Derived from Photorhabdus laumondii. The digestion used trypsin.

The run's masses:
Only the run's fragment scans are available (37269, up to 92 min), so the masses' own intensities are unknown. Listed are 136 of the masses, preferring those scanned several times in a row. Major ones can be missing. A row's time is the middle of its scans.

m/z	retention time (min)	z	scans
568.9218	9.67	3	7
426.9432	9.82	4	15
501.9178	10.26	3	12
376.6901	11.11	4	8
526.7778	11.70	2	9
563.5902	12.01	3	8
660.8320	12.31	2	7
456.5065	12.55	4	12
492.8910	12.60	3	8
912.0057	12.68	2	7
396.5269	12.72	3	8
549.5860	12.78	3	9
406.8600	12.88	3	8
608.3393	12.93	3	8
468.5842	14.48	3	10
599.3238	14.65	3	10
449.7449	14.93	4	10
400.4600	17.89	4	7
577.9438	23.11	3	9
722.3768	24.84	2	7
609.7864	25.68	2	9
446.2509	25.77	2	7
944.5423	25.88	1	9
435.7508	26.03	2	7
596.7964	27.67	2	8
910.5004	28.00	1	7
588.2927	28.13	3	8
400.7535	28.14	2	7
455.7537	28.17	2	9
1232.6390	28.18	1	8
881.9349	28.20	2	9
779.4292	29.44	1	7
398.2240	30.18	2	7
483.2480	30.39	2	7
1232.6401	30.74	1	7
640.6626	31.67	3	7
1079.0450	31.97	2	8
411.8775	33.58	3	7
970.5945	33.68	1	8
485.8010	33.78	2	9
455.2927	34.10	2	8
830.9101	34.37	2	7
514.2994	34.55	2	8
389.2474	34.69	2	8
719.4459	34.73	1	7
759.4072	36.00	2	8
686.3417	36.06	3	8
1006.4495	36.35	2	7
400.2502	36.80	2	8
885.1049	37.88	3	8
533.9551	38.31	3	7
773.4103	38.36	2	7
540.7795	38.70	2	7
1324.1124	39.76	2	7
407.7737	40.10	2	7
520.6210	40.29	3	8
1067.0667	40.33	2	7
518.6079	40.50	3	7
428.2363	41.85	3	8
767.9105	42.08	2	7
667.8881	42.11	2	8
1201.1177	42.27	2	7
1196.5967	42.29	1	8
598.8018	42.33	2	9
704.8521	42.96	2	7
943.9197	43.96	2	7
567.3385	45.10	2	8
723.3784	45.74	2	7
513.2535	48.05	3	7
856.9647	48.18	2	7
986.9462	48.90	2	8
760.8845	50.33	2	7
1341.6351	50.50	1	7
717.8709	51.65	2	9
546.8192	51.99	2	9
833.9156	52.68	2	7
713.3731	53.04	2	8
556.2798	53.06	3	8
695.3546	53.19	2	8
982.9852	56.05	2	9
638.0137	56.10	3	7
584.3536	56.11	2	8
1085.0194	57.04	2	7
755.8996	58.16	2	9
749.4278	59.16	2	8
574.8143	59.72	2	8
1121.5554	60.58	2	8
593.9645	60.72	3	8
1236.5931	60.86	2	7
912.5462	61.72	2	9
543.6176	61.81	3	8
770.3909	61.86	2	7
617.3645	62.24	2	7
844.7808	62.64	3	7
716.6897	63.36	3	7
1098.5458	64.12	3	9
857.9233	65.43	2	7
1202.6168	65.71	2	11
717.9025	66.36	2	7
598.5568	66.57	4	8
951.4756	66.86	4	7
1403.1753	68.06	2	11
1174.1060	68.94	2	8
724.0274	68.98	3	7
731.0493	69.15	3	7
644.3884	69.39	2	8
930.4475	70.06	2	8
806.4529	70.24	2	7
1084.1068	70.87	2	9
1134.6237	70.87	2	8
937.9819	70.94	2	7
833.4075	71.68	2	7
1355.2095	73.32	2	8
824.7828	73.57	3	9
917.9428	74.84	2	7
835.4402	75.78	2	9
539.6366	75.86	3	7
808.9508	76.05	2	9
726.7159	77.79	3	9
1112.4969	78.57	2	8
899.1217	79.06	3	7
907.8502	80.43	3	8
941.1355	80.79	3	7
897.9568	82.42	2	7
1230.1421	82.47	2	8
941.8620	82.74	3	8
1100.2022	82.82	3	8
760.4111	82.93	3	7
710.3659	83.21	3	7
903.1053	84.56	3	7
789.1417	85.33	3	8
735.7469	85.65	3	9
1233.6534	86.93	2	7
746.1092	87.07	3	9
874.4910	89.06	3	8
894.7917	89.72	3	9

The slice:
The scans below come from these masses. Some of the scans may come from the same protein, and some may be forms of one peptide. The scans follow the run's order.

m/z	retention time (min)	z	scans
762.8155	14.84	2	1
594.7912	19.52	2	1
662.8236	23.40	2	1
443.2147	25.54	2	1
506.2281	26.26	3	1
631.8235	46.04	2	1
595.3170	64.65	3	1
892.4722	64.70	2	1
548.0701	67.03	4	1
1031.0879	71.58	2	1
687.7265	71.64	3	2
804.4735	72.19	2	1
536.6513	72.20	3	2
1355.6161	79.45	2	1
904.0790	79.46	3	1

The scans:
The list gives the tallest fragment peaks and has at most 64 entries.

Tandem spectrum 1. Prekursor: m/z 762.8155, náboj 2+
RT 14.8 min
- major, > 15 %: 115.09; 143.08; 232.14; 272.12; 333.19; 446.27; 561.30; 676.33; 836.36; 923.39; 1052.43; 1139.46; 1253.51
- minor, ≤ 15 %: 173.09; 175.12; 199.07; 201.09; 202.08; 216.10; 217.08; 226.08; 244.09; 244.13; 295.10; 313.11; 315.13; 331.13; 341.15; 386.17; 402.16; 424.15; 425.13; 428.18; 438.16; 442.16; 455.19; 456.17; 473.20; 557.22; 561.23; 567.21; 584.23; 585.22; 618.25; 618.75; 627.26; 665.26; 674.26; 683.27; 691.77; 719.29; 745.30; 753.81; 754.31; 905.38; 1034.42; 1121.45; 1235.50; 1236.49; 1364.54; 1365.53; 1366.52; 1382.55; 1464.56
Peak labels: a_2 (115.09), b_2 (143.08), int(AE-CO) (173.09), y_1 (175.12), int(SE-H2O) (199.07), int(AE) (201.09), int(NS) (202.08), int(EN-CO) (216.10), int(SE) (217.08), int(EN-H2O) (226.08), y_2 (232.14), int(EN) (244.09), a_3 (244.13), b_3 (272.12), int(ENS-H2O) (313.11), int(AEN) (315.13), int(ENS) (331.13), y_3 (333.19), b_4 (386.17), int(AENS) (402.16), y_4 (446.27), b_5-H2O (455.19), b_5-NH3 (456.17), b_5 (473.20), y_10-H2O^2 (561.23), y_5 (561.30), b_6-H2O (584.23), b_6-NH3 (585.22), y_11-H2O^2 (618.25), y_11-NH3^2 (618.75), y_11^2 (627.26), y_6 (676.33), y_12-NH3^2 (683.27), y_12^2 (691.77), precursor-H2O^2 (753.81), precursor-NH3^2 (754.31), y_7 (836.36), y_8-H2O (905.38), y_8 (923.39), y_9-H2O (1034.42), y_9 (1052.43), y_10-H2O (1121.45), y_10 (1139.46), y_11-H2O (1235.50), y_11-NH3 (1236.49), y_11 (1253.51), y_12-H2O (1364.54), y_12-NH3 (1365.53), y_12-NH3 M+1 (1366.52), y_12 (1382.55)
Best candidate: AAENSESC(cam)DDLTGR (prob. 0.99)
From: Cysteine--tRNA ligase (cysS, Q7N0S5)

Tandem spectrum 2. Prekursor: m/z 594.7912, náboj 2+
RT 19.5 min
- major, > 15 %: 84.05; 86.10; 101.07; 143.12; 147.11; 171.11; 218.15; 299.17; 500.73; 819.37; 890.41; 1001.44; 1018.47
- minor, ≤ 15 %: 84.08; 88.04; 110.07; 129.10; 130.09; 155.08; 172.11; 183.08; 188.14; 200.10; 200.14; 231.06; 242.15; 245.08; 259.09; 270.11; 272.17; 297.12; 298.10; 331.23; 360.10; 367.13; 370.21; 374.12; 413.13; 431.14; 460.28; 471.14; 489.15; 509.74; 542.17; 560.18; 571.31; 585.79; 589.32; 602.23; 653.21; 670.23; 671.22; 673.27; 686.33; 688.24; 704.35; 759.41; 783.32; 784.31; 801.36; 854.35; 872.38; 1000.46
Peak labels: immonium E-H2O (84.05), immonium K-NH3 (84.08), immonium L/I (86.10), immonium D (88.04), immonium Q (101.07), y_1-H2O (129.10), y_1-NH3 (130.09), a_2 (143.12), y_1 (147.11), b_2 (171.11), int(QA-CO) (172.11), int(QA) (200.10), y_2-H2O (200.14), y_2 (218.15), int(DD) (231.06), int(IQ) (242.15), int(DE) (245.08), int(EE) (259.09), b_3 (299.17), y_3 (331.23), int(DDE) (360.10), b_4 (370.21), int(DEE) (374.12), int(ADDE) (431.14), y_4 (460.28), int(DDEE) (489.15), y_9-H2O^2 (500.73), y_9^2 (509.74), y_5-H2O (571.31), y_5 (589.32), y_6-H2O (686.33), y_6 (704.35), y_7-H2O (801.36), y_7 (819.37), y_8 (890.41), y_9-H2O (1000.46), y_9-NH3 (1001.44), y_9 (1018.47)
Best candidate: GIQADDEEIAK (prob. 0.99)
From: Cysteine--tRNA ligase (cysS, Q7N0S5)

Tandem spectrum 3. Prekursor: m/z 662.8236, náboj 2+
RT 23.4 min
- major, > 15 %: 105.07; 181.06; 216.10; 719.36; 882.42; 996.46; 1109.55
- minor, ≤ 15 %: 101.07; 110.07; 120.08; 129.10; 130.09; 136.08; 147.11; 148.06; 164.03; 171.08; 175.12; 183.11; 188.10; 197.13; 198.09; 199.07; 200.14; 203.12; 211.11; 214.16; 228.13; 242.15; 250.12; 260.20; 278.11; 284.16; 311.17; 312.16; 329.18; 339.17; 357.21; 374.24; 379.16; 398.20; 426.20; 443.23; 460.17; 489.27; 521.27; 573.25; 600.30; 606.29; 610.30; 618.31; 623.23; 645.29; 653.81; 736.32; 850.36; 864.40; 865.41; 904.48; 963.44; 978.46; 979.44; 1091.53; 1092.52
Peak labels: immonium Q (101.07), y_1-H2O (129.10), y_1-NH3 (130.09), immonium Y (136.08), y_1 (147.11), a_2 (188.10), b_2-H2O (198.09), b_2-NH3 (199.07), int(LN-CO) (200.14), int(QL-CO) (214.16), b_2 (216.10), int(LN) (228.13), int(QL) (242.15), int(NY-CO) (250.12), y_2 (260.20), int(NY) (278.11), b_3-H2O (311.17), b_3-NH3 (312.16), b_3 (329.18), y_3-NH3 (357.21), y_3 (374.24), int(NYT) (379.16), b_4-NH3 (426.20), b_4 (443.23), int(TEDN) (460.17), y_4 (489.27), y_5-H2O (600.30), b_5 (606.29), y_10-H2O^2 (610.30), y_5 (618.31), y_6 (719.36), y_7-H2O (864.40), y_7-H2O M+1 (865.41), y_7 (882.42), y_8-H2O (978.46), y_8-NH3 (979.44), y_8 (996.46), y_9-H2O (1091.53), y_9-NH3 (1092.52), y_9 (1109.55)
Best candidate: SQLNYTEDNLK (prob. 0.99)
From: Cysteine--tRNA ligase (cysS, Q7N0S5)

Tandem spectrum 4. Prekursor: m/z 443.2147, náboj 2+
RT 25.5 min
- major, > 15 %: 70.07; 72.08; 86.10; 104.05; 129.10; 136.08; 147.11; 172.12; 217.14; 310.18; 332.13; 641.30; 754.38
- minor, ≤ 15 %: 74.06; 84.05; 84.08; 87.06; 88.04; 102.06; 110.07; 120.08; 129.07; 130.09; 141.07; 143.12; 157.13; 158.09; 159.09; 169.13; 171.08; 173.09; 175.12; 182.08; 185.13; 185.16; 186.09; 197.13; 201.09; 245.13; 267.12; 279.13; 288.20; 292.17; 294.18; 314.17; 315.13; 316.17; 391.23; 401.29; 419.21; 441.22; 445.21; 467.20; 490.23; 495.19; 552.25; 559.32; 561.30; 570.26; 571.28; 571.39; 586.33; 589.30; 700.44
Peak labels: immonium E-H2O (84.05), immonium K-NH3 (84.08), immonium L/I (86.10), immonium E (102.06), immonium M (104.05), y_1-H2O (129.10), y_1-NH3 (130.09), immonium Y (136.08), y_1 (147.11), int(LA-CO) (157.13), int(AE-CO) (173.09), int(LA) (185.13), int(AE) (201.09), a_2 (217.14), b_2 (245.13), y_2-H2O (292.17), y_2 (310.18), int(LAE) (314.17), b_3 (316.17), int(AEM) (332.13), y_3 (441.22), b_4 (445.21), int(AEMY) (495.19), y_4-H2O (552.25), y_4 (570.26), y_5 (641.30), y_6 (754.38)
Best candidate: MLAEMYK (prob. 0.99)
From: Cysteine--tRNA ligase (cysS, Q7N0S5)

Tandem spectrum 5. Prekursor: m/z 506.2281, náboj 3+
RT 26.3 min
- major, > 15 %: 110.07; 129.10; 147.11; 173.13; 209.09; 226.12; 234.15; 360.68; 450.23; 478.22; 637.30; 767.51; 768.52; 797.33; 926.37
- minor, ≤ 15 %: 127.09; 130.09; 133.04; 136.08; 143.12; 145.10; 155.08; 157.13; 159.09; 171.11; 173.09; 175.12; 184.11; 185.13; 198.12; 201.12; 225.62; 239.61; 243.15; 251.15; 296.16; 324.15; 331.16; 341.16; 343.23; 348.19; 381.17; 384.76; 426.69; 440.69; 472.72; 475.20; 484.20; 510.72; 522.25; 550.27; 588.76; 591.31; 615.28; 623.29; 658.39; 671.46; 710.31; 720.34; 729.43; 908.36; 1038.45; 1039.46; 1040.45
Peak labels: immonium H (110.07), a_2 (127.09), y_1-H2O (129.10), y_1-NH3 (130.09), immonium C(cam) (133.04), y_1 (147.11), b_2 (155.08), immonium W (159.09), y_2 (234.15), b_4^2 (239.61), int(HI) (251.15), b_5^2 (296.16), int(WH) (324.15), y_3-NH3 (331.16), b_3 (341.16), y_3 (348.19), b_6^2 (360.68), int(GWH) (381.17), b_7^2 (440.69), a_4 (450.23), b_8-H2O^2 (475.20), b_4 (478.22), b_8^2 (484.20), b_9-H2O^2 (510.72), y_5 (550.27), y_10^2 (588.76), b_5 (591.31), y_6 (637.30), y_12^2 (710.31), b_6 (720.34), y_7 (797.33), y_8-H2O (908.36), y_8 (926.37), b_9 (1038.45), y_9 (1039.46), y_9 M+1 (1040.45)
Best candidate: PGWHIEC(cam)SAMNSK (prob. 0.99)
From: Cysteine--tRNA ligase (cysS, Q7N0S5)

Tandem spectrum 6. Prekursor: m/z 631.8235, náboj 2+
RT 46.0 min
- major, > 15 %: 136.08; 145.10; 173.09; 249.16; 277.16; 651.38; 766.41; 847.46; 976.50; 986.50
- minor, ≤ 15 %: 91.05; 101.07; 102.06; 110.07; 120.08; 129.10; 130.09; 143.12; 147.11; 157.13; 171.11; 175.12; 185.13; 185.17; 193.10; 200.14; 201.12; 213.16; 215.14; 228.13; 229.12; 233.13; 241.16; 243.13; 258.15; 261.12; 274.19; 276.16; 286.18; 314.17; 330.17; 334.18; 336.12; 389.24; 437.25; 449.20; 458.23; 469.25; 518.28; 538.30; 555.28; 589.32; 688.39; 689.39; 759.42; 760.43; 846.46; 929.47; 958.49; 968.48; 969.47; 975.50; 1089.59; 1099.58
Peak labels: immonium Y (136.08), int(LG-CO) (143.12), int(LG) (171.11), y_1 (175.12), int(DL-CO) (201.12), int(LT) (215.14), int(DL) (229.12), a_2 (249.16), y_2 (274.19), b_2 (277.16), int(DLT) (330.17), b_3 (334.18), int(GYD) (336.12), y_3 (437.25), int(LGYD) (449.20), y_4 (538.30), y_5 (651.38), y_6 (766.41), y_7 (929.47), y_8-H2O (968.48), y_8-NH3 (969.47), y_8 (986.50), y_9 (1099.58)
Best candidate: YLGYDLTYVR (prob. 0.99)
From: Cysteine--tRNA ligase (cysS, Q7N0S5)
Apparently also in the isolation window: TAIESAVAELEK, charge 2, m/z 630.84; its peaks: y_1 (147.11), b_2 (173.09), y_2 (276.16), b_3 (286.18), y_3 (389.24), y_4 (518.28), y_5 (589.32), y_6 (688.39), y_7 (759.42), y_8 (846.46), y_9 (975.50)

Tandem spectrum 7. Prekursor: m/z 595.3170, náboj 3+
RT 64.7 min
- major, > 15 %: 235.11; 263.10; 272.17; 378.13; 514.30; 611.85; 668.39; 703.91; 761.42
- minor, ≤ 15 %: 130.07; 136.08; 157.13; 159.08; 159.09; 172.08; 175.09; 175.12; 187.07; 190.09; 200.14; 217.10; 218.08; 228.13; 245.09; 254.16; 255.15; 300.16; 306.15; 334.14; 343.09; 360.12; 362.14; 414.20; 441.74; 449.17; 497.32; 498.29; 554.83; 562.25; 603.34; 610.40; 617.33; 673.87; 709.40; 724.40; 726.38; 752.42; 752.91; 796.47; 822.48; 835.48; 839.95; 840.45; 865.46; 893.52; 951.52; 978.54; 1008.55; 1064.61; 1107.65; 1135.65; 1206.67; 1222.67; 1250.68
Peak labels: int(DA-CO) (159.08), y_1 (175.12), int(DA) (187.07), int(LN-CO) (200.14), int(LN) (228.13), a_2 (235.11), b_2-H2O (245.09), y_2-H2O (254.16), y_2-NH3 (255.15), b_2 (263.10), y_2 (272.17), int(DAL) (300.16), int(FDA) (334.14), b_3-H2O (360.12), b_3 (378.13), int(DALN) (414.20), y_7^2 (441.74), b_4 (449.17), int(NILR) (497.32), y_8^2 (498.29), y_4 (514.30), y_9^2 (554.83), b_5 (562.25), y_10-NH3^2 (603.34), y_10^2 (611.85), y_11^2 (668.39), y_12^2 (703.91), y_6 (726.38), y_13-H2O^2 (752.42), y_13-NH3^2 (752.91), y_13^2 (761.42), y_7-NH3 (865.46), y_8-NH3 (978.54)
Best candidate: DFDALNILRPDLEPR (prob. 0.99)
From: Cysteine--tRNA ligase (cysS, Q7N0S5)

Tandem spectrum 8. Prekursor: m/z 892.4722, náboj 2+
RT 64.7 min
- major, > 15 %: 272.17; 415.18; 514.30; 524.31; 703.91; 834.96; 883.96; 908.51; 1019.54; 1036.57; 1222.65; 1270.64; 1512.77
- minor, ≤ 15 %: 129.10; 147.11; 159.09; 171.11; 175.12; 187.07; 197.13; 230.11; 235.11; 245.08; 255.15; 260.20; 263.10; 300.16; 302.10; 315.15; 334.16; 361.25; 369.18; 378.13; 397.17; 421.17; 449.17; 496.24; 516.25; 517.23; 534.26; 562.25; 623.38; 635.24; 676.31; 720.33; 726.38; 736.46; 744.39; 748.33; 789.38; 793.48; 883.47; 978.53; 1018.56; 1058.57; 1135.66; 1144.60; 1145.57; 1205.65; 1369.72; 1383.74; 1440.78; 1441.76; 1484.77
Same neutral mass as scan 7, at another charge and at about the same time. Recurring here: scan 7's b_3, b_4, b_5, y_1, y_2, y_4, y_6 and y_12^2.
Peak labels: y_1 (175.12), int(DA) (187.07), a_2 (235.11), y_2-NH3 (255.15), b_2 (263.10), y_2 (272.17), b_3 (378.13), a_4 (421.17), b_4 (449.17), y_4 (514.30), a_5 (534.26), b_5 (562.25), y_12^2 (703.91), y_6 (726.38), b_7 (789.38), y_14^2 (834.96), precursor-H2O^2 (883.47), precursor-NH3^2 (883.96), y_8-NH3 (978.53), b_9 (1058.57), b_11 (1270.64), b_12 (1383.74), a_13 (1484.77), b_13 (1512.77)
Best candidate: DFDALNILRPDLEPR (prob. 0.99)
From: Cysteine--tRNA ligase (cysS, Q7N0S5)
Apparently also in the isolation window: LGEDFWQDGIVYTIK, charge 2, m/z 892.45; its peaks: y_1 (147.11), b_2 (171.11), y_2 (260.20), b_3 (300.16), y_3 (361.25), b_4 (415.18), y_4 (524.31), y_5 (623.38), y_6 (736.46), b_6 (748.33), y_7 (793.48), y_8 (908.51), y_9 (1036.57), y_10 (1222.65), y_11 (1369.72)

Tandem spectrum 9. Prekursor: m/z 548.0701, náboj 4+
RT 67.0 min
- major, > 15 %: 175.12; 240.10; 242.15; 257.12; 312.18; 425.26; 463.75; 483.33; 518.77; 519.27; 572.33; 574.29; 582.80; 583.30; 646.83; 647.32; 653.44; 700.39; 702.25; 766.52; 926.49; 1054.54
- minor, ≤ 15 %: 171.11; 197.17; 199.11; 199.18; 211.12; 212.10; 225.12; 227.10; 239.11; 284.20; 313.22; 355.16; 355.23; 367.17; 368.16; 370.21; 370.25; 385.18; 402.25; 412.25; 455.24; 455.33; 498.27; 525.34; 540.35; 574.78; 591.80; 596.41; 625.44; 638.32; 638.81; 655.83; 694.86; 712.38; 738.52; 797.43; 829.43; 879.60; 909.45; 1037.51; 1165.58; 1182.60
Peak labels: int(GI) (171.11), y_1 (175.12), int(PE-CO) (199.11), int(PE) (227.10), int(LQ) (242.15), int(QQ) (257.12), int(GIL) (284.20), y_2 (312.18), b_3 (313.22), int(QPE) (355.16), int(LLQ) (355.23), int(LQQ) (370.21), b_4 (370.25), int(QQQ) (385.18), int(GLLQ) (412.25), y_3 (425.26), y_7-NH3^2 (455.24), a_5 (455.33), y_7^2 (463.75), b_5 (483.33), int(LQQQ) (498.27), y_8-H2O^2 (518.77), y_8-NH3^2 (519.27), y_4 (572.33), y_9-H2O^2 (582.80), y_9-NH3^2 (583.30), y_9^2 (591.80), b_6 (596.41), a_7 (625.44), y_10-H2O^2 (646.83), y_10-NH3^2 (647.32), b_7 (653.44), y_10^2 (655.83), y_5 (700.39), y_11^2 (712.38), a_8 (738.52), b_8 (766.52), y_13^2 (797.43), y_6 (829.43), b_9 (879.60), y_7-NH3 (909.45), y_7 (926.49), y_8-NH3 (1037.51), y_8 (1054.54), y_9-NH3 (1165.58), y_9 (1182.60)
Best candidate: KLAGILGLLQQQPEQFLHR (prob. 0.99)
From: Cysteine--tRNA ligase (cysS, Q7N0S5)

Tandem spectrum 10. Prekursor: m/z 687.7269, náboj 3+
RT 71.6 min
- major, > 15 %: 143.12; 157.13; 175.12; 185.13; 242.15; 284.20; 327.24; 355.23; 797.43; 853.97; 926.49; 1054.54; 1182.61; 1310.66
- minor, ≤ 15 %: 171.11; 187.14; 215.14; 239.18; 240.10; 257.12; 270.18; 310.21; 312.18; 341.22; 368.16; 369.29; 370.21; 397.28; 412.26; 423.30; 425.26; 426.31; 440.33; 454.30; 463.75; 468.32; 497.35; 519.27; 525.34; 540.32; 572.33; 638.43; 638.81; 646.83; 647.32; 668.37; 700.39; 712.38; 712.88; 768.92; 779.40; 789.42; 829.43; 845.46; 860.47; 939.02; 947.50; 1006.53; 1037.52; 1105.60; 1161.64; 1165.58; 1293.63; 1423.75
Relative to scan 9, this peptide measures about 128.09 Da lighter. The peaks in common include that scan's y_5, y_6, y_7, y_7^2, y_8, y_9, y_11^2 and y_13^2. Moved by the same mass: that scan's b_3 to 185.13 (b_2 here), b_4 to 242.15 (b_3 here), b_5 to 355.23 (b_4 here), b_6 to 468.32 (b_5 here), b_7 to 525.34 (b_6 here).
Peak labels: int(GI-CO) (143.12), a_2 (157.13), int(GI) (171.11), y_1 (175.12), b_2 (185.13), b_3 (242.15), int(QQ) (257.12), int(GIL) (284.20), y_2 (312.18), a_4 (327.24), int(GILG) (341.22), b_4 (355.23), int(LQQ) (370.21), int(ILGL) (397.28), int(GLLQ) (412.26), y_3 (425.26), a_5 (440.33), y_7^2 (463.75), b_5 (468.32), a_6 (497.35), y_8-NH3^2 (519.27), b_6 (525.34), y_4 (572.33), b_7 (638.43), y_10-H2O^2 (646.83), y_10-NH3^2 (647.32), y_5 (700.39), y_11^2 (712.38), y_11^2 M+1 (712.88), y_12^2 (768.92), y_13^2 (797.43), y_6 (829.43), y_14-NH3^2 (845.46), y_14^2 (853.97), y_7 (926.49), y_16^2 (939.02), y_8-NH3 (1037.52), y_8 (1054.54), y_9-NH3 (1165.58), y_9 (1182.61), y_10-NH3 (1293.63), y_10 (1310.66), y_11 (1423.75)
Best candidate: LAGILGLLQQQPEQFLHR (prob. 0.99)
From: Cysteine--tRNA ligase (cysS, Q7N0S5)

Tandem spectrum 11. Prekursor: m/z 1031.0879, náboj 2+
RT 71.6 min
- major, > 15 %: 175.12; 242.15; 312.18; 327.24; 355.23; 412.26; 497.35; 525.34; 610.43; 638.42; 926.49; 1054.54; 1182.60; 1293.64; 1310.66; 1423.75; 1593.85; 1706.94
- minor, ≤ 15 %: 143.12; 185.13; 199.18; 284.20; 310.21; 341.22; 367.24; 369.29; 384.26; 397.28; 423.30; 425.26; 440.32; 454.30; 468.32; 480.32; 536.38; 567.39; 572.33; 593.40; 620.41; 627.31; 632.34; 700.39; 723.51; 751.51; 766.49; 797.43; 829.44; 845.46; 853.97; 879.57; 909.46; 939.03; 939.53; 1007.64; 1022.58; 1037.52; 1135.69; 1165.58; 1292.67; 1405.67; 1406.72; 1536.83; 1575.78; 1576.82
Same neutral mass as scan 10, in a different charge state and at about the same time. Recurring here: that scan's y_7, y_8, y_9, y_10, y_11, y_13^2, y_14^2 and y_16^2.
Peak labels: y_1 (175.12), b_2 (185.13), b_3 (242.15), int(GIL) (284.20), y_2 (312.18), a_4 (327.24), int(GILG) (341.22), b_4 (355.23), int(ILGL) (397.28), int(GLLQ) (412.26), y_3 (425.26), a_5 (440.32), b_5 (468.32), a_6 (497.35), b_6 (525.34), y_4 (572.33), a_7 (610.43), b_7-H2O (620.41), b_7 (638.42), y_5 (700.39), a_8 (723.51), b_8 (751.51), y_13^2 (797.43), y_6 (829.44), y_14-NH3^2 (845.46), y_14^2 (853.97), b_9 (879.57), y_7-NH3 (909.46), y_7 (926.49), y_16^2 (939.03), y_16^2 M+1 (939.53), b_10 (1007.64), precursor-NH3^2 (1022.58), y_8-NH3 (1037.52), y_8 (1054.54), b_11 (1135.69), y_9-NH3 (1165.58), y_9 (1182.60), y_10-NH3 (1293.64), y_10 (1310.66), y_11-NH3 (1406.72), y_11 (1423.75), y_12 (1536.83), y_13-NH3 (1576.82), y_13 (1593.85), y_14 (1706.94)
Best candidate: LAGILGLLQQQPEQFLHR (prob. 0.99)
From: Cysteine--tRNA ligase (cysS, Q7N0S5)

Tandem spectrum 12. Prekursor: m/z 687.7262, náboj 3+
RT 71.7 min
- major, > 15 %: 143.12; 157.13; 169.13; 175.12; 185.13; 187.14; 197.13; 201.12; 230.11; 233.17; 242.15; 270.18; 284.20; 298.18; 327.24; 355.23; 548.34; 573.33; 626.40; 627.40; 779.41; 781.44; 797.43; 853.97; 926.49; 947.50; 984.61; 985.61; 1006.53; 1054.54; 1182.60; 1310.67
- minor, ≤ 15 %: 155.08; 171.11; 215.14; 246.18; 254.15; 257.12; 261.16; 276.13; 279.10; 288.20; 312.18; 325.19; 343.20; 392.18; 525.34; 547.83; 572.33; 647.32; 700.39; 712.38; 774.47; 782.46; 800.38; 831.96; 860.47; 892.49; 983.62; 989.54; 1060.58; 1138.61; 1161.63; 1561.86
The same precursor as scan 10 and at about the same time. The peaks in common include that scan's y_5, y_7, y_8, y_9, y_10, y_11^2, y_13^2 and y_14^2.
Peak labels: a_2 (157.13), y_1 (175.12), b_2 (185.13), b_3 (242.15), int(GIL) (284.20), y_2 (312.18), a_4 (327.24), b_4 (355.23), b_6 (525.34), y_4 (572.33), y_10-NH3^2 (647.32), y_5 (700.39), y_11^2 (712.38), y_13^2 (797.43), y_14^2 (853.97), y_7 (926.49), y_8 (1054.54), y_9 (1182.60), y_10 (1310.67)
Best candidate: LAGILGLLQQQPEQFLHR (prob. 0.99)
From: Cysteine--tRNA ligase (cysS, Q7N0S5)

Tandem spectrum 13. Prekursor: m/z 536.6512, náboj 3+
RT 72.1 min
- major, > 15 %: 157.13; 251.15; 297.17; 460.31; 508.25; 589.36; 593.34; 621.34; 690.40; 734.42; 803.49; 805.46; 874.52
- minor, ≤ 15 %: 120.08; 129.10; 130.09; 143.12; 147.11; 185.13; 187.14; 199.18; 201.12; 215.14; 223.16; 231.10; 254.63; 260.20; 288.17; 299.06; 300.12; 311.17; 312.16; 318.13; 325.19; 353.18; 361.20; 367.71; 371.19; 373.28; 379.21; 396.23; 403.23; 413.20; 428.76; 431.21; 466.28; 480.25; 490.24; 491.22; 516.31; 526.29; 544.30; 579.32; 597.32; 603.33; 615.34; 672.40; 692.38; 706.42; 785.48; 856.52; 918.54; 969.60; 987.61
Peak labels: y_1-H2O (129.10), y_1-NH3 (130.09), y_1 (147.11), int(IA-CO) (157.13), int(IA) (185.13), y_3^2 (187.14), int(SL) (201.12), int(LT) (215.14), a_2 (223.16), int(TE) (231.10), b_2 (251.15), b_4^2 (254.63), y_2 (260.20), int(TES-H2O) (300.12), b_5^2 (311.17), int(TES) (318.13), int(IQE-H2O) (353.18), b_3-H2O (361.20), b_6^2 (367.71), int(IQE) (371.19), y_3 (373.28), b_3 (379.21), b_7^2 (403.23), y_8-H2O^2 (428.76), int(LTES) (431.21), y_4 (460.31), a_4 (480.25), b_4-H2O (490.24), b_4-NH3 (491.22), b_4 (508.25), y_5 (589.36), a_5 (593.34), b_5-H2O (603.33), b_5 (621.34), y_6-H2O (672.40), y_6 (690.40), a_6 (706.42), b_6 (734.42), y_7-H2O (785.48), y_7 (803.49), b_7 (805.46), y_8-H2O (856.52), y_8 (874.52), b_8 (918.54), y_9-H2O (969.60), y_9 (987.61)
Best candidate: HIQEIIALTESLIK (prob. 0.99)
From: Cysteine--tRNA ligase (cysS, Q7N0S5)

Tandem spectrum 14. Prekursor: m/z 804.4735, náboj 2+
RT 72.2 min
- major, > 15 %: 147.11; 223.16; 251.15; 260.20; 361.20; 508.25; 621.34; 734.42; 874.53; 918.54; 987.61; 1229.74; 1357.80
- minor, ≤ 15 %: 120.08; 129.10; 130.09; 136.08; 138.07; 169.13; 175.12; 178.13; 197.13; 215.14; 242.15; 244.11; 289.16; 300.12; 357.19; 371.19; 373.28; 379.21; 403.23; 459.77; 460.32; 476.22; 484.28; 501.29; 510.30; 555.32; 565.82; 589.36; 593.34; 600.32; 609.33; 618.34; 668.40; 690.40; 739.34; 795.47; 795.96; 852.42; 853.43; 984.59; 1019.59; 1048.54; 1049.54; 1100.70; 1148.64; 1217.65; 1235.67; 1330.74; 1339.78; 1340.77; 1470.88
Same neutral mass as scan 13, at another charge and at about the same time. Shared peaks include that scan's b_8, y_1, y_2, y_3, y_5, y_6, y_8 and y_9.
Peak labels: y_1-H2O (129.10), y_1-NH3 (130.09), y_1 (147.11), int(LT-H2O) (197.13), int(LT) (215.14), a_2 (223.16), int(IQ) (242.15), b_2 (251.15), y_2 (260.20), b_3-H2O (361.20), int(IQE) (371.19), y_3 (373.28), b_3 (379.21), b_7^2 (403.23), b_8^2 (459.77), int(IQEI) (484.28), b_9-H2O^2 (501.29), b_4 (508.25), b_9^2 (510.30), b_10-H2O^2 (565.82), y_5 (589.36), a_5 (593.34), b_11-H2O^2 (609.33), b_11^2 (618.34), b_5 (621.34), y_6 (690.40), b_6 (734.42), precursor-H2O^2 (795.47), precursor-NH3^2 (795.96), y_8 (874.53), b_8 (918.54), y_9 (987.61), b_9 (1019.59), y_10 (1100.70), b_10 (1148.64), b_11-H2O (1217.65), y_11 (1229.74), b_11 (1235.67), b_12-H2O (1330.74), y_12-H2O (1339.78), y_12-NH3 (1340.77), y_12 (1357.80), y_13 (1470.88)
Best candidate: HIQEIIALTESLIK (prob. 0.99)
From: Cysteine--tRNA ligase (cysS, Q7N0S5)
Apparently also in the isolation window: GWLLTLEAPSYQPVITYADNR, charge 3, m/z 803.08; its peaks: y_1 (175.12), b_2 (244.11), y_2 (289.16), b_3 (357.19), y_6 (739.34), y_7 (852.42), y_9 (1048.54)

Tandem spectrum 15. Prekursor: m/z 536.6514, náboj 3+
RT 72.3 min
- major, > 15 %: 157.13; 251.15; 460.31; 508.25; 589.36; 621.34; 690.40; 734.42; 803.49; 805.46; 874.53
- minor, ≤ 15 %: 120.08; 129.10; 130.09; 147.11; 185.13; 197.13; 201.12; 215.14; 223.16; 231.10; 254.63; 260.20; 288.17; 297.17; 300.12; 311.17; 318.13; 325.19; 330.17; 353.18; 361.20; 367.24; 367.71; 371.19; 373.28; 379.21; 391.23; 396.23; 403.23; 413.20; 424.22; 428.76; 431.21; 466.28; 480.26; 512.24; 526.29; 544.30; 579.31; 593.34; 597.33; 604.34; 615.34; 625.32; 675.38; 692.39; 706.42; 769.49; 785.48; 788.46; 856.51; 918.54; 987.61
Same neutral mass as scan 14, in a different charge state and at about the same time. Shared peaks include that scan's b_8, y_1, y_2, y_3, y_5, y_6, y_8 and y_9.
Peak labels: y_1-H2O (129.10), y_1-NH3 (130.09), y_1 (147.11), int(IA-CO) (157.13), int(IA) (185.13), int(LT-H2O) (197.13), int(SL) (201.12), int(LT) (215.14), a_2 (223.16), int(TE) (231.10), b_2 (251.15), b_4^2 (254.63), y_2 (260.20), int(TES-H2O) (300.12), b_5^2 (311.17), int(TES) (318.13), int(ESL) (330.17), int(IQE-H2O) (353.18), b_3-H2O (361.20), b_6^2 (367.71), int(IQE) (371.19), y_3 (373.28), b_3 (379.21), b_7^2 (403.23), y_8-H2O^2 (428.76), int(LTES) (431.21), y_4 (460.31), a_4 (480.26), b_4 (508.25), y_5 (589.36), a_5 (593.34), b_5 (621.34), y_6 (690.40), a_6 (706.42), b_6 (734.42), y_7-H2O (785.48), y_7 (803.49), b_7 (805.46), y_8-H2O (856.51), y_8 (874.53), b_8 (918.54), y_9 (987.61)
Best candidate: HIQEIIALTESLIK (prob. 0.99)
From: Cysteine--tRNA ligase (cysS, Q7N0S5)

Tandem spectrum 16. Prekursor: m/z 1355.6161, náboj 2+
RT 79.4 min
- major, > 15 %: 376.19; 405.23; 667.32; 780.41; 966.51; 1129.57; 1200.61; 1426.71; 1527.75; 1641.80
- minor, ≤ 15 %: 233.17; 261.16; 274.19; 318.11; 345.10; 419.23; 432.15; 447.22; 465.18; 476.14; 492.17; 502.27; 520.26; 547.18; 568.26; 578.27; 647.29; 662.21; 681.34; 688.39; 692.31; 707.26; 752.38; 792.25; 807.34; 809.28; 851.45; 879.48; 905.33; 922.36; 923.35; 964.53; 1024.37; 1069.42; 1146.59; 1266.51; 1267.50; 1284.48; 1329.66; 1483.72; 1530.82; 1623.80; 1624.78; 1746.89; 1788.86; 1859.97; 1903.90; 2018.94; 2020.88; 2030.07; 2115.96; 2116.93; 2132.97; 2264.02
Peak labels: a_2 (233.17), b_2 (261.16), y_2 (274.19), int(DAM) (318.11), int(NDD) (345.10), b_3 (376.19), y_3 (405.23), a_4 (419.23), int(DAMN) (432.15), b_4 (447.22), int(MNDD) (476.14), int(NDDF) (492.17), y_4 (520.26), b_5 (578.27), y_5 (667.32), b_6 (692.31), y_6 (780.41), b_7 (807.34), y_7 (879.48), b_8-NH3 (905.33), b_8 (922.36), y_8 (966.51), b_9 (1069.42), y_9 (1129.57), y_10 (1200.61), b_11-H2O (1266.51), b_11-NH3 (1267.50), y_11 (1329.66), y_12 (1426.71), y_13 (1527.75), y_14-H2O (1623.80), y_14-NH3 (1624.78), y_14 (1641.80), y_15 (1788.86), y_16 (1903.90), y_17 (2018.94), y_18 (2132.97), y_19 (2264.02)
Best candidate: FIDAMNDDFNTPEAYSVLFDMVR (prob. 0.99)
From: Cysteine--tRNA ligase (cysS, Q7N0S5)

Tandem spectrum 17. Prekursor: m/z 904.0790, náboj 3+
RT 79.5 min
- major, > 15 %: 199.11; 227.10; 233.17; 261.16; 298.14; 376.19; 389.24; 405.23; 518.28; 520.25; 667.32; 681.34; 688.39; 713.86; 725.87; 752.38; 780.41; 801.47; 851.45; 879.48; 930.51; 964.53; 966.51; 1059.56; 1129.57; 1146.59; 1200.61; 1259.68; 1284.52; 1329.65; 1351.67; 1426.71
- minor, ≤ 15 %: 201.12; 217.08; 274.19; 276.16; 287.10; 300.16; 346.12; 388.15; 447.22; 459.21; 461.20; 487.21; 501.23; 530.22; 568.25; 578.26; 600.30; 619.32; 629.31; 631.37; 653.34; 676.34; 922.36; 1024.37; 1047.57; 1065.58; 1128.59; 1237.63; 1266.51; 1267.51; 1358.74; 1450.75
Same neutral mass as scan 16, at another charge and at about the same time. Recurring here: scan 16's y_5, y_6, y_7, y_8, y_9, y_10, y_11 and y_12.
Peak labels: int(TP) (199.11), int(PE) (227.10), a_2 (233.17), b_2 (261.16), y_2 (274.19), int(PEA) (298.14), int(IDA) (300.16), b_3 (376.19), y_3 (405.23), b_4 (447.22), int(PEAY) (461.20), y_4 (520.25), b_5 (578.26), y_5 (667.32), y_12^2 (713.86), y_6 (780.41), y_7 (879.48), b_8 (922.36), y_8 (966.51), y_9 (1129.57), y_10 (1200.61), b_11-H2O (1266.51), b_11-NH3 (1267.51), b_11 (1284.52), y_11 (1329.65), y_12 (1426.71)
Best candidate: FIDAMNDDFNTPEAYSVLFDMVR (prob. 0.99)
From: Cysteine--tRNA ligase (cysS, Q7N0S5)

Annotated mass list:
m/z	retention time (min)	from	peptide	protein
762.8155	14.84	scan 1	AAENSESC(cam)DDLTGR	cysS
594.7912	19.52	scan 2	GIQADDEEIAK	cysS
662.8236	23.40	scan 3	SQLNYTEDNLK	cysS
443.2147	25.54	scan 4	MLAEMYK	cysS
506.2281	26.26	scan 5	PGWHIEC(cam)SAMNSK	cysS
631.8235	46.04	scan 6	YLGYDLTYVR	cysS
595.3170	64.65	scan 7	DFDALNILRPDLEPR	cysS
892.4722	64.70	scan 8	DFDALNILRPDLEPR	cysS
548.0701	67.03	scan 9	KLAGILGLLQQQPEQFLHR	cysS
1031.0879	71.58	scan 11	LAGILGLLQQQPEQFLHR	cysS
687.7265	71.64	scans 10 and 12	LAGILGLLQQQPEQFLHR	cysS
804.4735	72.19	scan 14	HIQEIIALTESLIK	cysS
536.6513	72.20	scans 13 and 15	HIQEIIALTESLIK	cysS
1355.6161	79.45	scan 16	FIDAMNDDFNTPEAYSVLFDMVR	cysS
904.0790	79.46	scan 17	FIDAMNDDFNTPEAYSVLFDMVR	cysS

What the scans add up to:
- Scans 1, 2, 3, 4, 5, 6, 7, 8, 9, 10, 11, 12, 13, 14, 15, 16 and 17: 11 peptides of Cysteine--tRNA ligase (cysS, Q7N0S5). These scans cover residues 56-65, 78-113, 117-130, 203-215, 300-310, 342-364 and 386-415 of its 461 residues.